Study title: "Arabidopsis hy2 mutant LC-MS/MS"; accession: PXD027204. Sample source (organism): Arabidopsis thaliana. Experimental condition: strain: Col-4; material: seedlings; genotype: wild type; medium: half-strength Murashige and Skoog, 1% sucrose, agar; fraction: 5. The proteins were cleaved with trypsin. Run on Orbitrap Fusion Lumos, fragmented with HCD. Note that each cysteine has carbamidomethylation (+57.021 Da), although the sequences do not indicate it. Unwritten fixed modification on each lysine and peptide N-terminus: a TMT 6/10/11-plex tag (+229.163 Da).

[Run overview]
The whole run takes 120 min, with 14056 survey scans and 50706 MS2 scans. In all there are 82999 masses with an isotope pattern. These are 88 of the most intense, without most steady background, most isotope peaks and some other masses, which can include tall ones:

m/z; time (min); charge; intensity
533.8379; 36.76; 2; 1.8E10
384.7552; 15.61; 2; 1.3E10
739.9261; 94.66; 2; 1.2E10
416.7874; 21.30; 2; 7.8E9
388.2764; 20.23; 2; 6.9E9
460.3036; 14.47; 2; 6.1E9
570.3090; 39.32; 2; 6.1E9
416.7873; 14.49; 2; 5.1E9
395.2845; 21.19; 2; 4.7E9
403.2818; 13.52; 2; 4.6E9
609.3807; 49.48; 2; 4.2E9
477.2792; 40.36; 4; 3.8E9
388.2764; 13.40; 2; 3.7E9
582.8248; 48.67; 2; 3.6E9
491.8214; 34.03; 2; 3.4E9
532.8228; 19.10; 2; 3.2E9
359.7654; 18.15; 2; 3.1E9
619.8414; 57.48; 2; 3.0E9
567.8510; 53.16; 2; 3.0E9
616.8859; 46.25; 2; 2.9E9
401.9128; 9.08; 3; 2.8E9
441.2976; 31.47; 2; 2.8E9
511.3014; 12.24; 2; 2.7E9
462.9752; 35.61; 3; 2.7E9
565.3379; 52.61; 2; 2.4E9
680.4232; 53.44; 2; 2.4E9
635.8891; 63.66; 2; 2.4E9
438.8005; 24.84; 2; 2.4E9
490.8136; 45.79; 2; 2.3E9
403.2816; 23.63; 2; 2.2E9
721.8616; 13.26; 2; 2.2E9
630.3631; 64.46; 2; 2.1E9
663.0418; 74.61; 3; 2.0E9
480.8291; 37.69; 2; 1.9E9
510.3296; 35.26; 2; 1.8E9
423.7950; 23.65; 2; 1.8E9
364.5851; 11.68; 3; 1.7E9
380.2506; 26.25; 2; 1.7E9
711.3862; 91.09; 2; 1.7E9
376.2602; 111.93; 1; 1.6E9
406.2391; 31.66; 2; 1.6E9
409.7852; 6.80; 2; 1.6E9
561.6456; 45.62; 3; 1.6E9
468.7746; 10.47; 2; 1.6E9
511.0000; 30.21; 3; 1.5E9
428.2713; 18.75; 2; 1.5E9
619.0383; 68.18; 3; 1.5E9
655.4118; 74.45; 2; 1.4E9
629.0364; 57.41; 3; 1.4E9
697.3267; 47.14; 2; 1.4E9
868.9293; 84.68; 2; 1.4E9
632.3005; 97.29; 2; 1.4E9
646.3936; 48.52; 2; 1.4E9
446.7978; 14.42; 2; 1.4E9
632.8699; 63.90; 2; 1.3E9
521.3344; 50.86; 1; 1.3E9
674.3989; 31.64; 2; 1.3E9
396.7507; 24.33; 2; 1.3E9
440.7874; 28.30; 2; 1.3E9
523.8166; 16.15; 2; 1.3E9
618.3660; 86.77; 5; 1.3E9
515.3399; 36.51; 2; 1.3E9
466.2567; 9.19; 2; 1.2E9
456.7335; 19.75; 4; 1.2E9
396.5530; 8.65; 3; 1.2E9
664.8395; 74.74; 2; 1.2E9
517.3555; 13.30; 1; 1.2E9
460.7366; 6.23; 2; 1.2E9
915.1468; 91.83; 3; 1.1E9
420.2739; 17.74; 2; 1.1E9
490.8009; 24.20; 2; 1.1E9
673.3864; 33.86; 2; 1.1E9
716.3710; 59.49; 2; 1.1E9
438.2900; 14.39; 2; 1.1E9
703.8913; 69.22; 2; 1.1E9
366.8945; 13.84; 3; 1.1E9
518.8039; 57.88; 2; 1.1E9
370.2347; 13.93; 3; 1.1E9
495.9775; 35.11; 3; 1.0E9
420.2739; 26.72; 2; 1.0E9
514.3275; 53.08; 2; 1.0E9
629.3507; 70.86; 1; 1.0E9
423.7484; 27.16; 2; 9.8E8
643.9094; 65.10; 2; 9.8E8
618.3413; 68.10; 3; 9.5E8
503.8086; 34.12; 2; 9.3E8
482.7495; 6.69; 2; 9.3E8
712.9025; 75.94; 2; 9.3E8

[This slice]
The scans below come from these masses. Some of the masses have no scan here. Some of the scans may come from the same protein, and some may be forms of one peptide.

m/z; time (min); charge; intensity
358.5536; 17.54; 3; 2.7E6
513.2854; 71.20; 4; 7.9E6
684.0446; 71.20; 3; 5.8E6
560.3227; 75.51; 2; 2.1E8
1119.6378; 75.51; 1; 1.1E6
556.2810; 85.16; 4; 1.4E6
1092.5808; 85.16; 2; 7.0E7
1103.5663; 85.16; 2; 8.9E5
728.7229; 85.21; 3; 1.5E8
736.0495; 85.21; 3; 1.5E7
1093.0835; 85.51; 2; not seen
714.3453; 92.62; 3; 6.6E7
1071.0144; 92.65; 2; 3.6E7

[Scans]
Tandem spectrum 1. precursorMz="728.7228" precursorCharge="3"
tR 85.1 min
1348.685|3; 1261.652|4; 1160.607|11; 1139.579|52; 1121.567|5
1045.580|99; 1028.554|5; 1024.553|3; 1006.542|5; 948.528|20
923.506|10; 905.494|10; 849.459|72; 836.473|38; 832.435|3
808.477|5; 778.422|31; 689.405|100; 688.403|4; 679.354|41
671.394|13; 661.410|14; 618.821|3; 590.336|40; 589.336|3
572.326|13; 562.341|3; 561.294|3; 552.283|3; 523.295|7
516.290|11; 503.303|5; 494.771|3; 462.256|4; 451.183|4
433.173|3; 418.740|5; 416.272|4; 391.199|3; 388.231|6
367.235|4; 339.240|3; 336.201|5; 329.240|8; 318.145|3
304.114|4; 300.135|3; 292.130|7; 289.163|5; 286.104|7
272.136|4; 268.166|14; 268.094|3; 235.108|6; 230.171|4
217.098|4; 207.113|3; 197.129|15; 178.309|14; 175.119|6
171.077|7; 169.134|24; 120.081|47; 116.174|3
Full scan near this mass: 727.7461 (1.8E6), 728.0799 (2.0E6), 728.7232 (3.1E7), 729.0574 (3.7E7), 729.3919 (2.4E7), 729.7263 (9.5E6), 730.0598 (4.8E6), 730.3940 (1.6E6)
Ranked matches:
1) VSSSVFSTDPVAVYQVNR	99%
Source protein: Fasciclin-like arabinogalactan protein 7 (FLA7, Q9SJ81)
Fragment matches:
Imm-F	120.081
int. PV-CO	169.134
y1	175.119
int. PV	197.129
int. FS-CO	207.113
int. FS-H2O	217.098
intact tag	230.171
int. FS	235.108
int. PVA	268.166
y2-NH3	272.136
int. STD-H2O	286.104
y2	289.163
int. YQ	292.130
int. STD	304.114
b1	329.240
int. PVAV	367.235
y3	388.231
int. VYQ	391.199
b2	416.272
int. FSTD	451.183
b3	503.303
y4	516.290
y9++	523.295
y15+++	561.294
a4	562.341
b4-H2O	572.326
b4	590.336
a5	661.410
b5-H2O	671.394
y5	679.354
b5	689.405
y6	778.422
a6	808.477
y7-NH3	832.435
b6	836.473
y7	849.459
b7-H2O	905.494
b7	923.506
y8	948.528
b8-H2O	1006.542
b8	1024.553
y9-NH3	1028.554
y9	1045.580
b9-H2O	1121.567
b9	1139.579
y10	1160.607
y11	1261.652
y12	1348.685

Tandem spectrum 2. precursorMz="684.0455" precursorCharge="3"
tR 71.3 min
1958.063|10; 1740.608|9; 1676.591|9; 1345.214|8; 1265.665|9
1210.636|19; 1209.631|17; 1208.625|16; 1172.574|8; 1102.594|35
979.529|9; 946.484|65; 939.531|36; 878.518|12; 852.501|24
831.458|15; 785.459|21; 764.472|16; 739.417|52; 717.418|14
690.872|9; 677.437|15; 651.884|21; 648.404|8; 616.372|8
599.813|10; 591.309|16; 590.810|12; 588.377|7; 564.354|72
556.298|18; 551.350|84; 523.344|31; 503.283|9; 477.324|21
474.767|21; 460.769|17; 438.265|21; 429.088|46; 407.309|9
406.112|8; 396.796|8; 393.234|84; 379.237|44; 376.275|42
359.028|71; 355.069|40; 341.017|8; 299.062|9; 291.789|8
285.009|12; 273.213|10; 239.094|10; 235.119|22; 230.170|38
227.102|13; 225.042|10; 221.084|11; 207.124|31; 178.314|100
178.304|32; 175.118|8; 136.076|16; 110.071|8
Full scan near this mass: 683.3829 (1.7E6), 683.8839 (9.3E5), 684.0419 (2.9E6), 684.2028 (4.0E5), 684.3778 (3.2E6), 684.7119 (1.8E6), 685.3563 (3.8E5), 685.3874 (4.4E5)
Ranked matches:
1) HALPHYYSLSEFK	99%
Source protein: Fasciclin-like arabinogalactan protein 7 (FLA7, Q9SJ81)
Fragment matches:
Imm-H	110.071
Imm-Y	136.076
intact tag	230.170
y1	376.275
b5++	393.234
b2	438.265
b6++	474.767
y2	523.344
b3	551.350
b7++	556.298
b8-H2O++	590.810
b8-H2O++ M+1	591.309
b8++	599.813
b4	648.404
b10-H2O++	690.872
y4	739.417
b5	785.459
y5	852.501
y6	939.531
y7	1102.594
y8	1265.665

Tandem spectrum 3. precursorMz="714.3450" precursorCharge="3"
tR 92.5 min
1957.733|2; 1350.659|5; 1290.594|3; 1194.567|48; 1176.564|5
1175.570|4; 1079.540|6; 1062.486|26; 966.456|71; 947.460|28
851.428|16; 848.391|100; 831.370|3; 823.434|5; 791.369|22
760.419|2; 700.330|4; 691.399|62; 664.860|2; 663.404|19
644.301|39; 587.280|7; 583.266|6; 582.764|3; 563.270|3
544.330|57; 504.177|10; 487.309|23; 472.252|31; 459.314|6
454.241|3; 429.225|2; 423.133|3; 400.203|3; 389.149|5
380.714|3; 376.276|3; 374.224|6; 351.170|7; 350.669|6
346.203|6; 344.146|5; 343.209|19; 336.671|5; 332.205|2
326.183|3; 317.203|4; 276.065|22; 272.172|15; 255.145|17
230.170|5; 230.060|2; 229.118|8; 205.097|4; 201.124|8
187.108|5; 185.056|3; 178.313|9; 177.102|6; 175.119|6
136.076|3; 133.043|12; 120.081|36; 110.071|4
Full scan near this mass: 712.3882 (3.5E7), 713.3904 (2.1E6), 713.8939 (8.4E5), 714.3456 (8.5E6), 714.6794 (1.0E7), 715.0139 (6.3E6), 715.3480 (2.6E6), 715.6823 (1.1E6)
Ranked matches:
1) SGLGFCDLDVGFGDEAPR	99%
Source protein: Photosynthetic NDH subunit of lumenal location 4, chloroplastic (PNSL4, Q9SCY3)
Fragment matches:
Imm-F	120.081
Imm-C(cam)	133.043
y1	175.119
int. GF-CO	177.102
int. DL-CO	201.124
int. GF	205.097
int. DL	229.118
intact tag	230.170
y2-NH3	255.145
y2	272.172
int. CD	276.065
b1	317.203
y3-NH3	326.183
y3	343.209
int. DLD	344.146
b2	374.224
int. CDL	389.149
int. FCD	423.133
y4-H2O	454.241
a3	459.314
y4	472.252
b3	487.309
int. CDLD	504.177
b4	544.330
y5	587.280
y6	644.301
a5	663.404
b5	691.399
y7	791.369
a6	823.434
y8-NH3	831.370
y8	848.391
b6	851.428
y9	947.460
b7	966.456
y10	1062.486
b8	1079.540
y11	1175.570
b9-H2O	1176.564
b9	1194.567
y12	1290.594
b11	1350.659

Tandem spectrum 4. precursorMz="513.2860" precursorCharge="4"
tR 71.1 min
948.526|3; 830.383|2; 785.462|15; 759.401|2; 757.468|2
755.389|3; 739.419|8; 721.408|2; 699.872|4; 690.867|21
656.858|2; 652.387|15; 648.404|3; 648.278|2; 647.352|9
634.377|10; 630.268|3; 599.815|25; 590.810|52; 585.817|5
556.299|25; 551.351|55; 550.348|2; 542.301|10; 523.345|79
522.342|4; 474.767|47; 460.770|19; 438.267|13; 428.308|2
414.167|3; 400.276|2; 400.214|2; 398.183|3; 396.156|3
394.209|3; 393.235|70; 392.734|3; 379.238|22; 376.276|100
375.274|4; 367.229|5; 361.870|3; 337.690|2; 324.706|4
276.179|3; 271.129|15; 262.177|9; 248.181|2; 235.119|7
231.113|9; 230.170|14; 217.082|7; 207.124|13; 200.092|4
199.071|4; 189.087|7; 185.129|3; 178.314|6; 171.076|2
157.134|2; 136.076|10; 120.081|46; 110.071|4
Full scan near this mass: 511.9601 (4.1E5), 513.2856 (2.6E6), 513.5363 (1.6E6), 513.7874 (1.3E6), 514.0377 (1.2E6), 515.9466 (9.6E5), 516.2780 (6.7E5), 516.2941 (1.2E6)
Same neutral mass as scan 2, at another charge and at about the same time. The peaks in common include scan 2's b5, b5++, b6++, b7++, b8++, y1, y2 and y4.
Ranked matches:
1) HALPHYYSLSEFK	99%
Source protein: Fasciclin-like arabinogalactan protein 7 (FLA7, Q9SJ81)
Fragment matches:
Imm-H	110.071
Imm-F	120.081
Imm-Y	136.076
int. AL-CO	157.134
int. AL	185.129
int. SE-CO	189.087
int. SE-H2O	199.071
int. PH-CO	207.124
int. SE	217.082
intact tag	230.170
int. PH	235.119
y2++	262.177
b3++	276.179
b4++	324.706
b1	367.229
y1	376.276
b5++	393.235
int. YYS-H2O	396.156
int. PHY	398.183
b8+++	400.214
int. YYS	414.167
b2	438.267
b6++	474.767
y2	523.345
b3	551.351
b7++	556.299
b8-H2O++	590.810
b8++	599.815
y3-H2O	634.377
b9-H2O++	647.352
int. PHYYS	648.278
b4	648.404
y3	652.387
b10-H2O++	690.867
b10++	699.872
y4-H2O	721.408
y4	739.419
b11-H2O++	755.389
a5	757.468
b5	785.462
b6	948.526

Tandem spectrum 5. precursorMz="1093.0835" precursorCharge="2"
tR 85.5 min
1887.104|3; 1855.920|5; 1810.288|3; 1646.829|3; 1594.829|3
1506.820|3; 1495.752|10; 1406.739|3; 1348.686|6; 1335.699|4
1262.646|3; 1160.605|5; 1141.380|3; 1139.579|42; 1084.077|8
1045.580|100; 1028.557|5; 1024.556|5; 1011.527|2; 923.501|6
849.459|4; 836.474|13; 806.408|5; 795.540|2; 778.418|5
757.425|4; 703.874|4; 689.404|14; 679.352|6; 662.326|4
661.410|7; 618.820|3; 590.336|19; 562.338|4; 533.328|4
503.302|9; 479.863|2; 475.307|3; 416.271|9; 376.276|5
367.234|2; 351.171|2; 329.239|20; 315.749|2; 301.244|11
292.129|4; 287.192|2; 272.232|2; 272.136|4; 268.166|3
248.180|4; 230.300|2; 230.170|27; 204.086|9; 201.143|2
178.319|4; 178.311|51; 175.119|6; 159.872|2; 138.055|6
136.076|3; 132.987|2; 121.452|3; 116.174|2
Ranked matches:
1) VSSSVFSTDPVAVYQVNR as its M+1 isotope	99%
Source protein: Fasciclin-like arabinogalactan protein 7 (FLA7, Q9SJ81)
Fragment matches:
Imm-Y	136.076
y1	175.119
intact tag	230.170
int. PVA	268.166
y2-NH3	272.136
int. YQ	292.129
a1	301.244
b1	329.239
int. PVAV	367.234
b2	416.271
a3	475.307
b3	503.302
a4	562.338
b4	590.336
a5	661.410
y5-NH3	662.326
y5	679.352
b5	689.404
y6	778.418
b6	836.474
y7	849.459
b7	923.501
b8	1024.556
y9-NH3	1028.557
y9	1045.580
b9	1139.579
y10	1160.605
b11	1335.699
y12	1348.686
b12	1406.739
y13	1495.752
y14	1594.829
y17	1855.920

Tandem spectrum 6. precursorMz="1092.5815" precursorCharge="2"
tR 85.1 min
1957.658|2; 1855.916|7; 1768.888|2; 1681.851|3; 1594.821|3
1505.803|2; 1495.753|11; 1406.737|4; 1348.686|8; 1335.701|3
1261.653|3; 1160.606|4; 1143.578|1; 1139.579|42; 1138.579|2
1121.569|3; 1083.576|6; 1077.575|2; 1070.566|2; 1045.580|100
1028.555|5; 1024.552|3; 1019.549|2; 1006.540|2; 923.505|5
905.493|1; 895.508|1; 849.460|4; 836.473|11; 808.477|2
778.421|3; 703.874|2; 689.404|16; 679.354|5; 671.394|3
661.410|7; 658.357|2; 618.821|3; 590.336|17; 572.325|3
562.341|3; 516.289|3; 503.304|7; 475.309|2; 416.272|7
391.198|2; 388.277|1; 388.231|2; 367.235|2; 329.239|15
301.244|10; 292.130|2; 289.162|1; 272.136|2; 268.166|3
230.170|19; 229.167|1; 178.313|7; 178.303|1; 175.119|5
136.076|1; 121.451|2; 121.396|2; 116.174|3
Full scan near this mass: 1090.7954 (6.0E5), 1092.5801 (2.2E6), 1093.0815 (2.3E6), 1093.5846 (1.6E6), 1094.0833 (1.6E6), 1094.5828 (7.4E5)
Same neutral mass as scan 1, at another charge and at about the same time. Recurring here: scan 1's y4, y5, y6, y7, y9, y10, y11 and y12.
Ranked matches:
1) VSSSVFSTDPVAVYQVNR	99%
Source protein: Fasciclin-like arabinogalactan protein 7 (FLA7, Q9SJ81)
Fragment matches:
Imm-Y	136.076
y1	175.119
intact tag	230.170
int. PVA	268.166
y2-NH3	272.136
y2	289.162
int. YQ	292.130
a1	301.244
b1	329.239
int. PVAV	367.235
y3	388.231
a2	388.277
int. VYQ	391.198
b2	416.272
a3	475.309
b3	503.304
y4	516.289
a4	562.341
b4-H2O	572.325
b4	590.336
int. PVAVYQ	658.357
a5	661.410
b5-H2O	671.394
y5	679.354
b5	689.404
y6	778.421
a6	808.477
b6	836.473
y7	849.460
a7	895.508
b7-H2O	905.493
b7	923.505
b8-H2O	1006.540
b8	1024.552
y9-NH3	1028.555
y9	1045.580
precursor-H2O++	1083.576
b9-H2O	1121.569
b9	1139.579
y10-NH3	1143.578
y10	1160.606
y11	1261.653
b11	1335.701
y12	1348.686
b12	1406.737
y13	1495.753
b13	1505.803
y14	1594.821
y15	1681.851
y16	1768.888
y17	1855.916

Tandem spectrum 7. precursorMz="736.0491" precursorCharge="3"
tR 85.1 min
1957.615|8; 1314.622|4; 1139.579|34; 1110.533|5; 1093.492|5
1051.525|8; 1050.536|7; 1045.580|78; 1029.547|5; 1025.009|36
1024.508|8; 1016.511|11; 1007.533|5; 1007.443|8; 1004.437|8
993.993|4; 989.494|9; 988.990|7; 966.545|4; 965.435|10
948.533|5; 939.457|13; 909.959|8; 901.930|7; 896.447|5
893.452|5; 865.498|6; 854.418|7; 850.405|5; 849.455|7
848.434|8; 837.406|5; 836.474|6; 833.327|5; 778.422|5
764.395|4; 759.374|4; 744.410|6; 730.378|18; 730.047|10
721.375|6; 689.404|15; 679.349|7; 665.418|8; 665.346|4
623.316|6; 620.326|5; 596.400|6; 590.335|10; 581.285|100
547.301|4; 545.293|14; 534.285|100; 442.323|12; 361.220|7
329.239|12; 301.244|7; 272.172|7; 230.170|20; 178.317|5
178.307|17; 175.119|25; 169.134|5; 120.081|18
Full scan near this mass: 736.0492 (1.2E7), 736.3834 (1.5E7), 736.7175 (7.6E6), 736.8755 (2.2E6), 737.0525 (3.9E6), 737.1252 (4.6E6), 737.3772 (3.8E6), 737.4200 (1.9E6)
Against scan 6, the neutral mass is about 21.98 Da heavier. Recurring here: that scan's b4, b5, b6, y1, y5, y6, y7 and y9.
Ranked matches:
1) VSSSVFSTDPVAVYQVNR plus a sodium ion in place of a proton (+21.982 Da), site not determined	90%
Source protein: Fasciclin-like arabinogalactan protein 7 (FLA7, Q9SJ81)
Fragment matches:
Imm-F	120.081
y1	175.119
intact tag	230.170
a1	301.244
b1	329.239
b4	590.335
y5	679.349
b5	689.404
precursor-H2O+++	730.047
precursor-NH3+++	730.378
y13++	759.374
y6	778.422
b6	836.474
y7	849.455
y17++	939.457
y8	948.533
y9	1045.580

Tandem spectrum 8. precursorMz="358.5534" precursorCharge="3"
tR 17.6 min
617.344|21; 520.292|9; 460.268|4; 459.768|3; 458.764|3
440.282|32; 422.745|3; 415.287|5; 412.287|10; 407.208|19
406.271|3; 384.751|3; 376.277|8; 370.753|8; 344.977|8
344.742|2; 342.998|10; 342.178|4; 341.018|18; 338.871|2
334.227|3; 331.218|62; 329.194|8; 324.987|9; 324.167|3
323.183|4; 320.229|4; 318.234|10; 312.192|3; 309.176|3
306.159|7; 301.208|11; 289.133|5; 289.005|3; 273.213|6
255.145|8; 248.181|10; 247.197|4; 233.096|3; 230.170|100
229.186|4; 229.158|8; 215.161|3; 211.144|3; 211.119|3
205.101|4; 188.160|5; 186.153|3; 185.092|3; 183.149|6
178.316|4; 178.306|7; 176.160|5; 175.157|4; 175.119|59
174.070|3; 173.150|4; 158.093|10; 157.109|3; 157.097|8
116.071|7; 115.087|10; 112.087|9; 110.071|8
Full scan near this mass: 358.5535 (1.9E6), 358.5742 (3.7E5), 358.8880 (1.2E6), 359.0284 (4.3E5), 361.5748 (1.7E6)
Ranked matches:
1) ARPLTMR	99%
Source protein: Photosynthetic NDH subunit of lumenal location 4, chloroplastic (PNSL4, Q9SCY3)
Fragment matches:
Imm-R-NH3	112.087
y1-H2O	157.109
y1-NH3	158.093
y1	175.119
b2++	229.158
intact tag	230.170
a1	273.213
y2-NH3	289.133
b1	301.208
y2	306.159
y5++	309.176
int. PLT	312.192
b4++	334.227
b5++	384.751
y3	407.208
b2-NH3	440.282
y4	520.292
y5	617.344

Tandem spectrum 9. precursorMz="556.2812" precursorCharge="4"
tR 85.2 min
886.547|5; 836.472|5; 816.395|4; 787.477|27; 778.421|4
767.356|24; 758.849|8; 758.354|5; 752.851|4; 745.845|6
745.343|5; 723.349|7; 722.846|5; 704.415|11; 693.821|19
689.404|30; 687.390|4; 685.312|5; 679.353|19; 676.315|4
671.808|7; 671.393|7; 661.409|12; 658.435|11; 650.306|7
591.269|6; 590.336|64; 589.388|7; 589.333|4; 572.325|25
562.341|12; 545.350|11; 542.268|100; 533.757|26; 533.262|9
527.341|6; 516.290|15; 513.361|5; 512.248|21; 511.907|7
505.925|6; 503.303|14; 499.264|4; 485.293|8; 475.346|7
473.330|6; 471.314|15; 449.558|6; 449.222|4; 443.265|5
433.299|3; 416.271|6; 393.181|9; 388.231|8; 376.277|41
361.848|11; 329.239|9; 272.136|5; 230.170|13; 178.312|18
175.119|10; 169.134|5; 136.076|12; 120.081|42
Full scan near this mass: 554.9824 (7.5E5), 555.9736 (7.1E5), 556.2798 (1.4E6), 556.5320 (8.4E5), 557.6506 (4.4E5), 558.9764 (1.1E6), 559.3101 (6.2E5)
Compared with scan 6, this peptide measures about 37.95 Da heavier. The peaks in common include scan 6's b4, b5, b6, y1, y3, y4, y5 and y6.
Ranked matches:
1) VSSSVFSTDPVAVYQVNR with a calcium ion in place of two protons (+37.947 Da) (unlocalised)	90%
Source protein: Fasciclin-like arabinogalactan protein 7 (FLA7, Q9SJ81)
Fragment matches:
Imm-F	120.081
Imm-Y	136.076
y1	175.119
intact tag	230.170
y2-NH3	272.136
b1	329.239
y3	388.231
b2	416.271
b3-H2O	485.293
y4-NH3	499.264
b3	503.303
y4	516.290
a4	562.341
b4-H2O	572.325
b4	590.336
y10-NH3++	591.269
y11++	650.306
a5	661.409
b5-H2O	671.393
y5	679.353
y12-NH3++	685.312
b5	689.404
y12++	693.821
y13-H2O++	758.354
y13-NH3++	758.849
y13++	767.356
y6	778.421
b6	836.472

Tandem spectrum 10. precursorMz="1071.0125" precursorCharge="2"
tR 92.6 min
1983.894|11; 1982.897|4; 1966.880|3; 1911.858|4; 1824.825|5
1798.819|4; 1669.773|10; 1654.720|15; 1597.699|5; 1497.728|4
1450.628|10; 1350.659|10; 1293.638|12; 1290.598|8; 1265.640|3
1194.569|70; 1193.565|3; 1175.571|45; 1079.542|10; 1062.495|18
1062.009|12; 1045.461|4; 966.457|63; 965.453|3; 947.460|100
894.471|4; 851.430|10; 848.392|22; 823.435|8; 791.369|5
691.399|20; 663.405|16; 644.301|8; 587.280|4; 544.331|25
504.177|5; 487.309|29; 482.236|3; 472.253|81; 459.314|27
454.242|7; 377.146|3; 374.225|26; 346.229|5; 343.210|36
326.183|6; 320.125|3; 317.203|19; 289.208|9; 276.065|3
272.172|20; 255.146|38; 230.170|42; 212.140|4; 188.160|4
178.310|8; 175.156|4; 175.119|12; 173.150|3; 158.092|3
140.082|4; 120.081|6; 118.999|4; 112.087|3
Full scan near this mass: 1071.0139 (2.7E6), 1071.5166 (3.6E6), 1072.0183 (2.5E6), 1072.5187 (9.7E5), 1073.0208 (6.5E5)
Same neutral mass as scan 3, at another charge and at about the same time. Recurring here: scan 3's y5, y6, y7, y8, y9, y10, y11 and y12.
Ranked matches:
1) SGLGFCDLDVGFGDEAPR	99%
Source protein: Photosynthetic NDH subunit of lumenal location 4, chloroplastic (PNSL4, Q9SCY3)
Fragment matches:
Imm-R-NH3	112.087
Imm-F	120.081
y1-NH3	158.092
y1	175.119
intact tag	230.170
y2-NH3	255.146
y2	272.172
int. CD	276.065
a1	289.208
b1	317.203
int. FGD	320.125
y3-NH3	326.183
y3	343.210
a2	346.229
b2	374.225
int. GFGD	377.146
y4-H2O	454.242
a3	459.314
y4	472.253
b3	487.309
int. CDLD	504.177
b4	544.331
y5	587.280
y6	644.301
a5	663.405
b5	691.399
y7	791.369
a6	823.435
y8	848.392
b6	851.430
y9	947.460
b7	966.457
y10-NH3	1045.461
precursor-H2O++	1062.009
y10	1062.495
b8	1079.542
y11	1175.571
b9	1194.569
a10	1265.640
y12	1290.598
b10	1293.638
b11	1350.659
y13	1450.628
b12	1497.728
y14	1597.699
y15	1654.720
b14	1669.773
b15	1798.819
y17	1824.825

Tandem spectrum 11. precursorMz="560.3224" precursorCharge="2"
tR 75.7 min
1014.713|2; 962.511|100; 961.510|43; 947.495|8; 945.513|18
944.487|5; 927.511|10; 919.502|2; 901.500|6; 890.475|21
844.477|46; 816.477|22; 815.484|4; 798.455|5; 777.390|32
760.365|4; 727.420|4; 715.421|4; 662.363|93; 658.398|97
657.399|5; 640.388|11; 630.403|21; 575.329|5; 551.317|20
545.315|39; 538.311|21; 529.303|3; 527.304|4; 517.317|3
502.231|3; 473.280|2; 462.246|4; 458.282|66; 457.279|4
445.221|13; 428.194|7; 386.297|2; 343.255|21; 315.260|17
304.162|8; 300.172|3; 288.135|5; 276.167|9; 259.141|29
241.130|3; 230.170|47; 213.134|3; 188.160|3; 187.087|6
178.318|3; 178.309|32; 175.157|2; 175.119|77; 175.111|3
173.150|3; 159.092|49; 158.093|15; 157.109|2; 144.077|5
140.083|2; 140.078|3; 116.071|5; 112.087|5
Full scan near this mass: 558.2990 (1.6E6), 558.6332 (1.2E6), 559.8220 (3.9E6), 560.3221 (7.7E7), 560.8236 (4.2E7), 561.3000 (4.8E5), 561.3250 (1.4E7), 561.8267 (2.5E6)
Ranked matches:
1) IDSLWTR	99%
Source protein: Fasciclin-like arabinogalactan protein 7 (FLA7, Q9SJ81)
Fragment matches:
Imm-R-NH3	112.087
y1-H2O	157.109
y1-NH3	158.093
Imm-W	159.092
y1	175.119
intact tag	230.170
y2-NH3	259.141
y2	276.167
int. WT	288.135
int. LW	300.172
a1	315.260
b1	343.255
y3-NH3	445.221
b2	458.282
y3	462.246
int. DSLW	502.231
a3	517.317
b3-H2O	527.304
b3	545.315
precursor-H2O++	551.317
y4	575.329
a4	630.403
b4-H2O	640.388
b4	658.398
y5	662.363
y6-NH3	760.365
y6	777.390
a5	816.477
b5	844.477
b6-H2O	927.511

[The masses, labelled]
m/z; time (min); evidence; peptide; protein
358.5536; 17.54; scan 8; ARPLTMR; PNSL4
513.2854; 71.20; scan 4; HALPHYYSLSEFK; FLA7
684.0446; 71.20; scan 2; HALPHYYSLSEFK; FLA7
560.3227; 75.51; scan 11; IDSLWTR; FLA7
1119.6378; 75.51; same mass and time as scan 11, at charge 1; IDSLWTR; FLA7
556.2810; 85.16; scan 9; VSSSVFSTDPVAVYQVNR + a calcium ion in place of two protons (+37.947 Da) (site open); FLA7
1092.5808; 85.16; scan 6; VSSSVFSTDPVAVYQVNR; FLA7
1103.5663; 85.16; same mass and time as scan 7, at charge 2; VSSSVFSTDPVAVYQVNR and a sodium ion in place of a proton (+21.982 Da), position not fixed by the fragments; FLA7
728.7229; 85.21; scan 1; VSSSVFSTDPVAVYQVNR; FLA7
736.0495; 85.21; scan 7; VSSSVFSTDPVAVYQVNR, carrying a sodium ion in place of a proton (+21.982 Da) at an undetermined site; FLA7
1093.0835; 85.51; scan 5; VSSSVFSTDPVAVYQVNR as its M+1 isotope; FLA7
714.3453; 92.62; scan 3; SGLGFCDLDVGFGDEAPR; PNSL4
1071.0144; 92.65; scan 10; SGLGFCDLDVGFGDEAPR; PNSL4

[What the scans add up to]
- Scans 1, 2, 4, 5, 6, 7, 9 and 11: 3 peptides of Fasciclin-like arabinogalactan protein 7 (FLA7, Q9SJ81). These scans cover residues 117-129, 158-164 and 167-184 of its 254 residues.
- Scans 3, 8 and 10: 2 peptides of Photosynthetic NDH subunit of lumenal location 4, chloroplastic (PNSL4, Q9SCY3). These scans cover residues 94-111 and 136-142 of its 217 residues.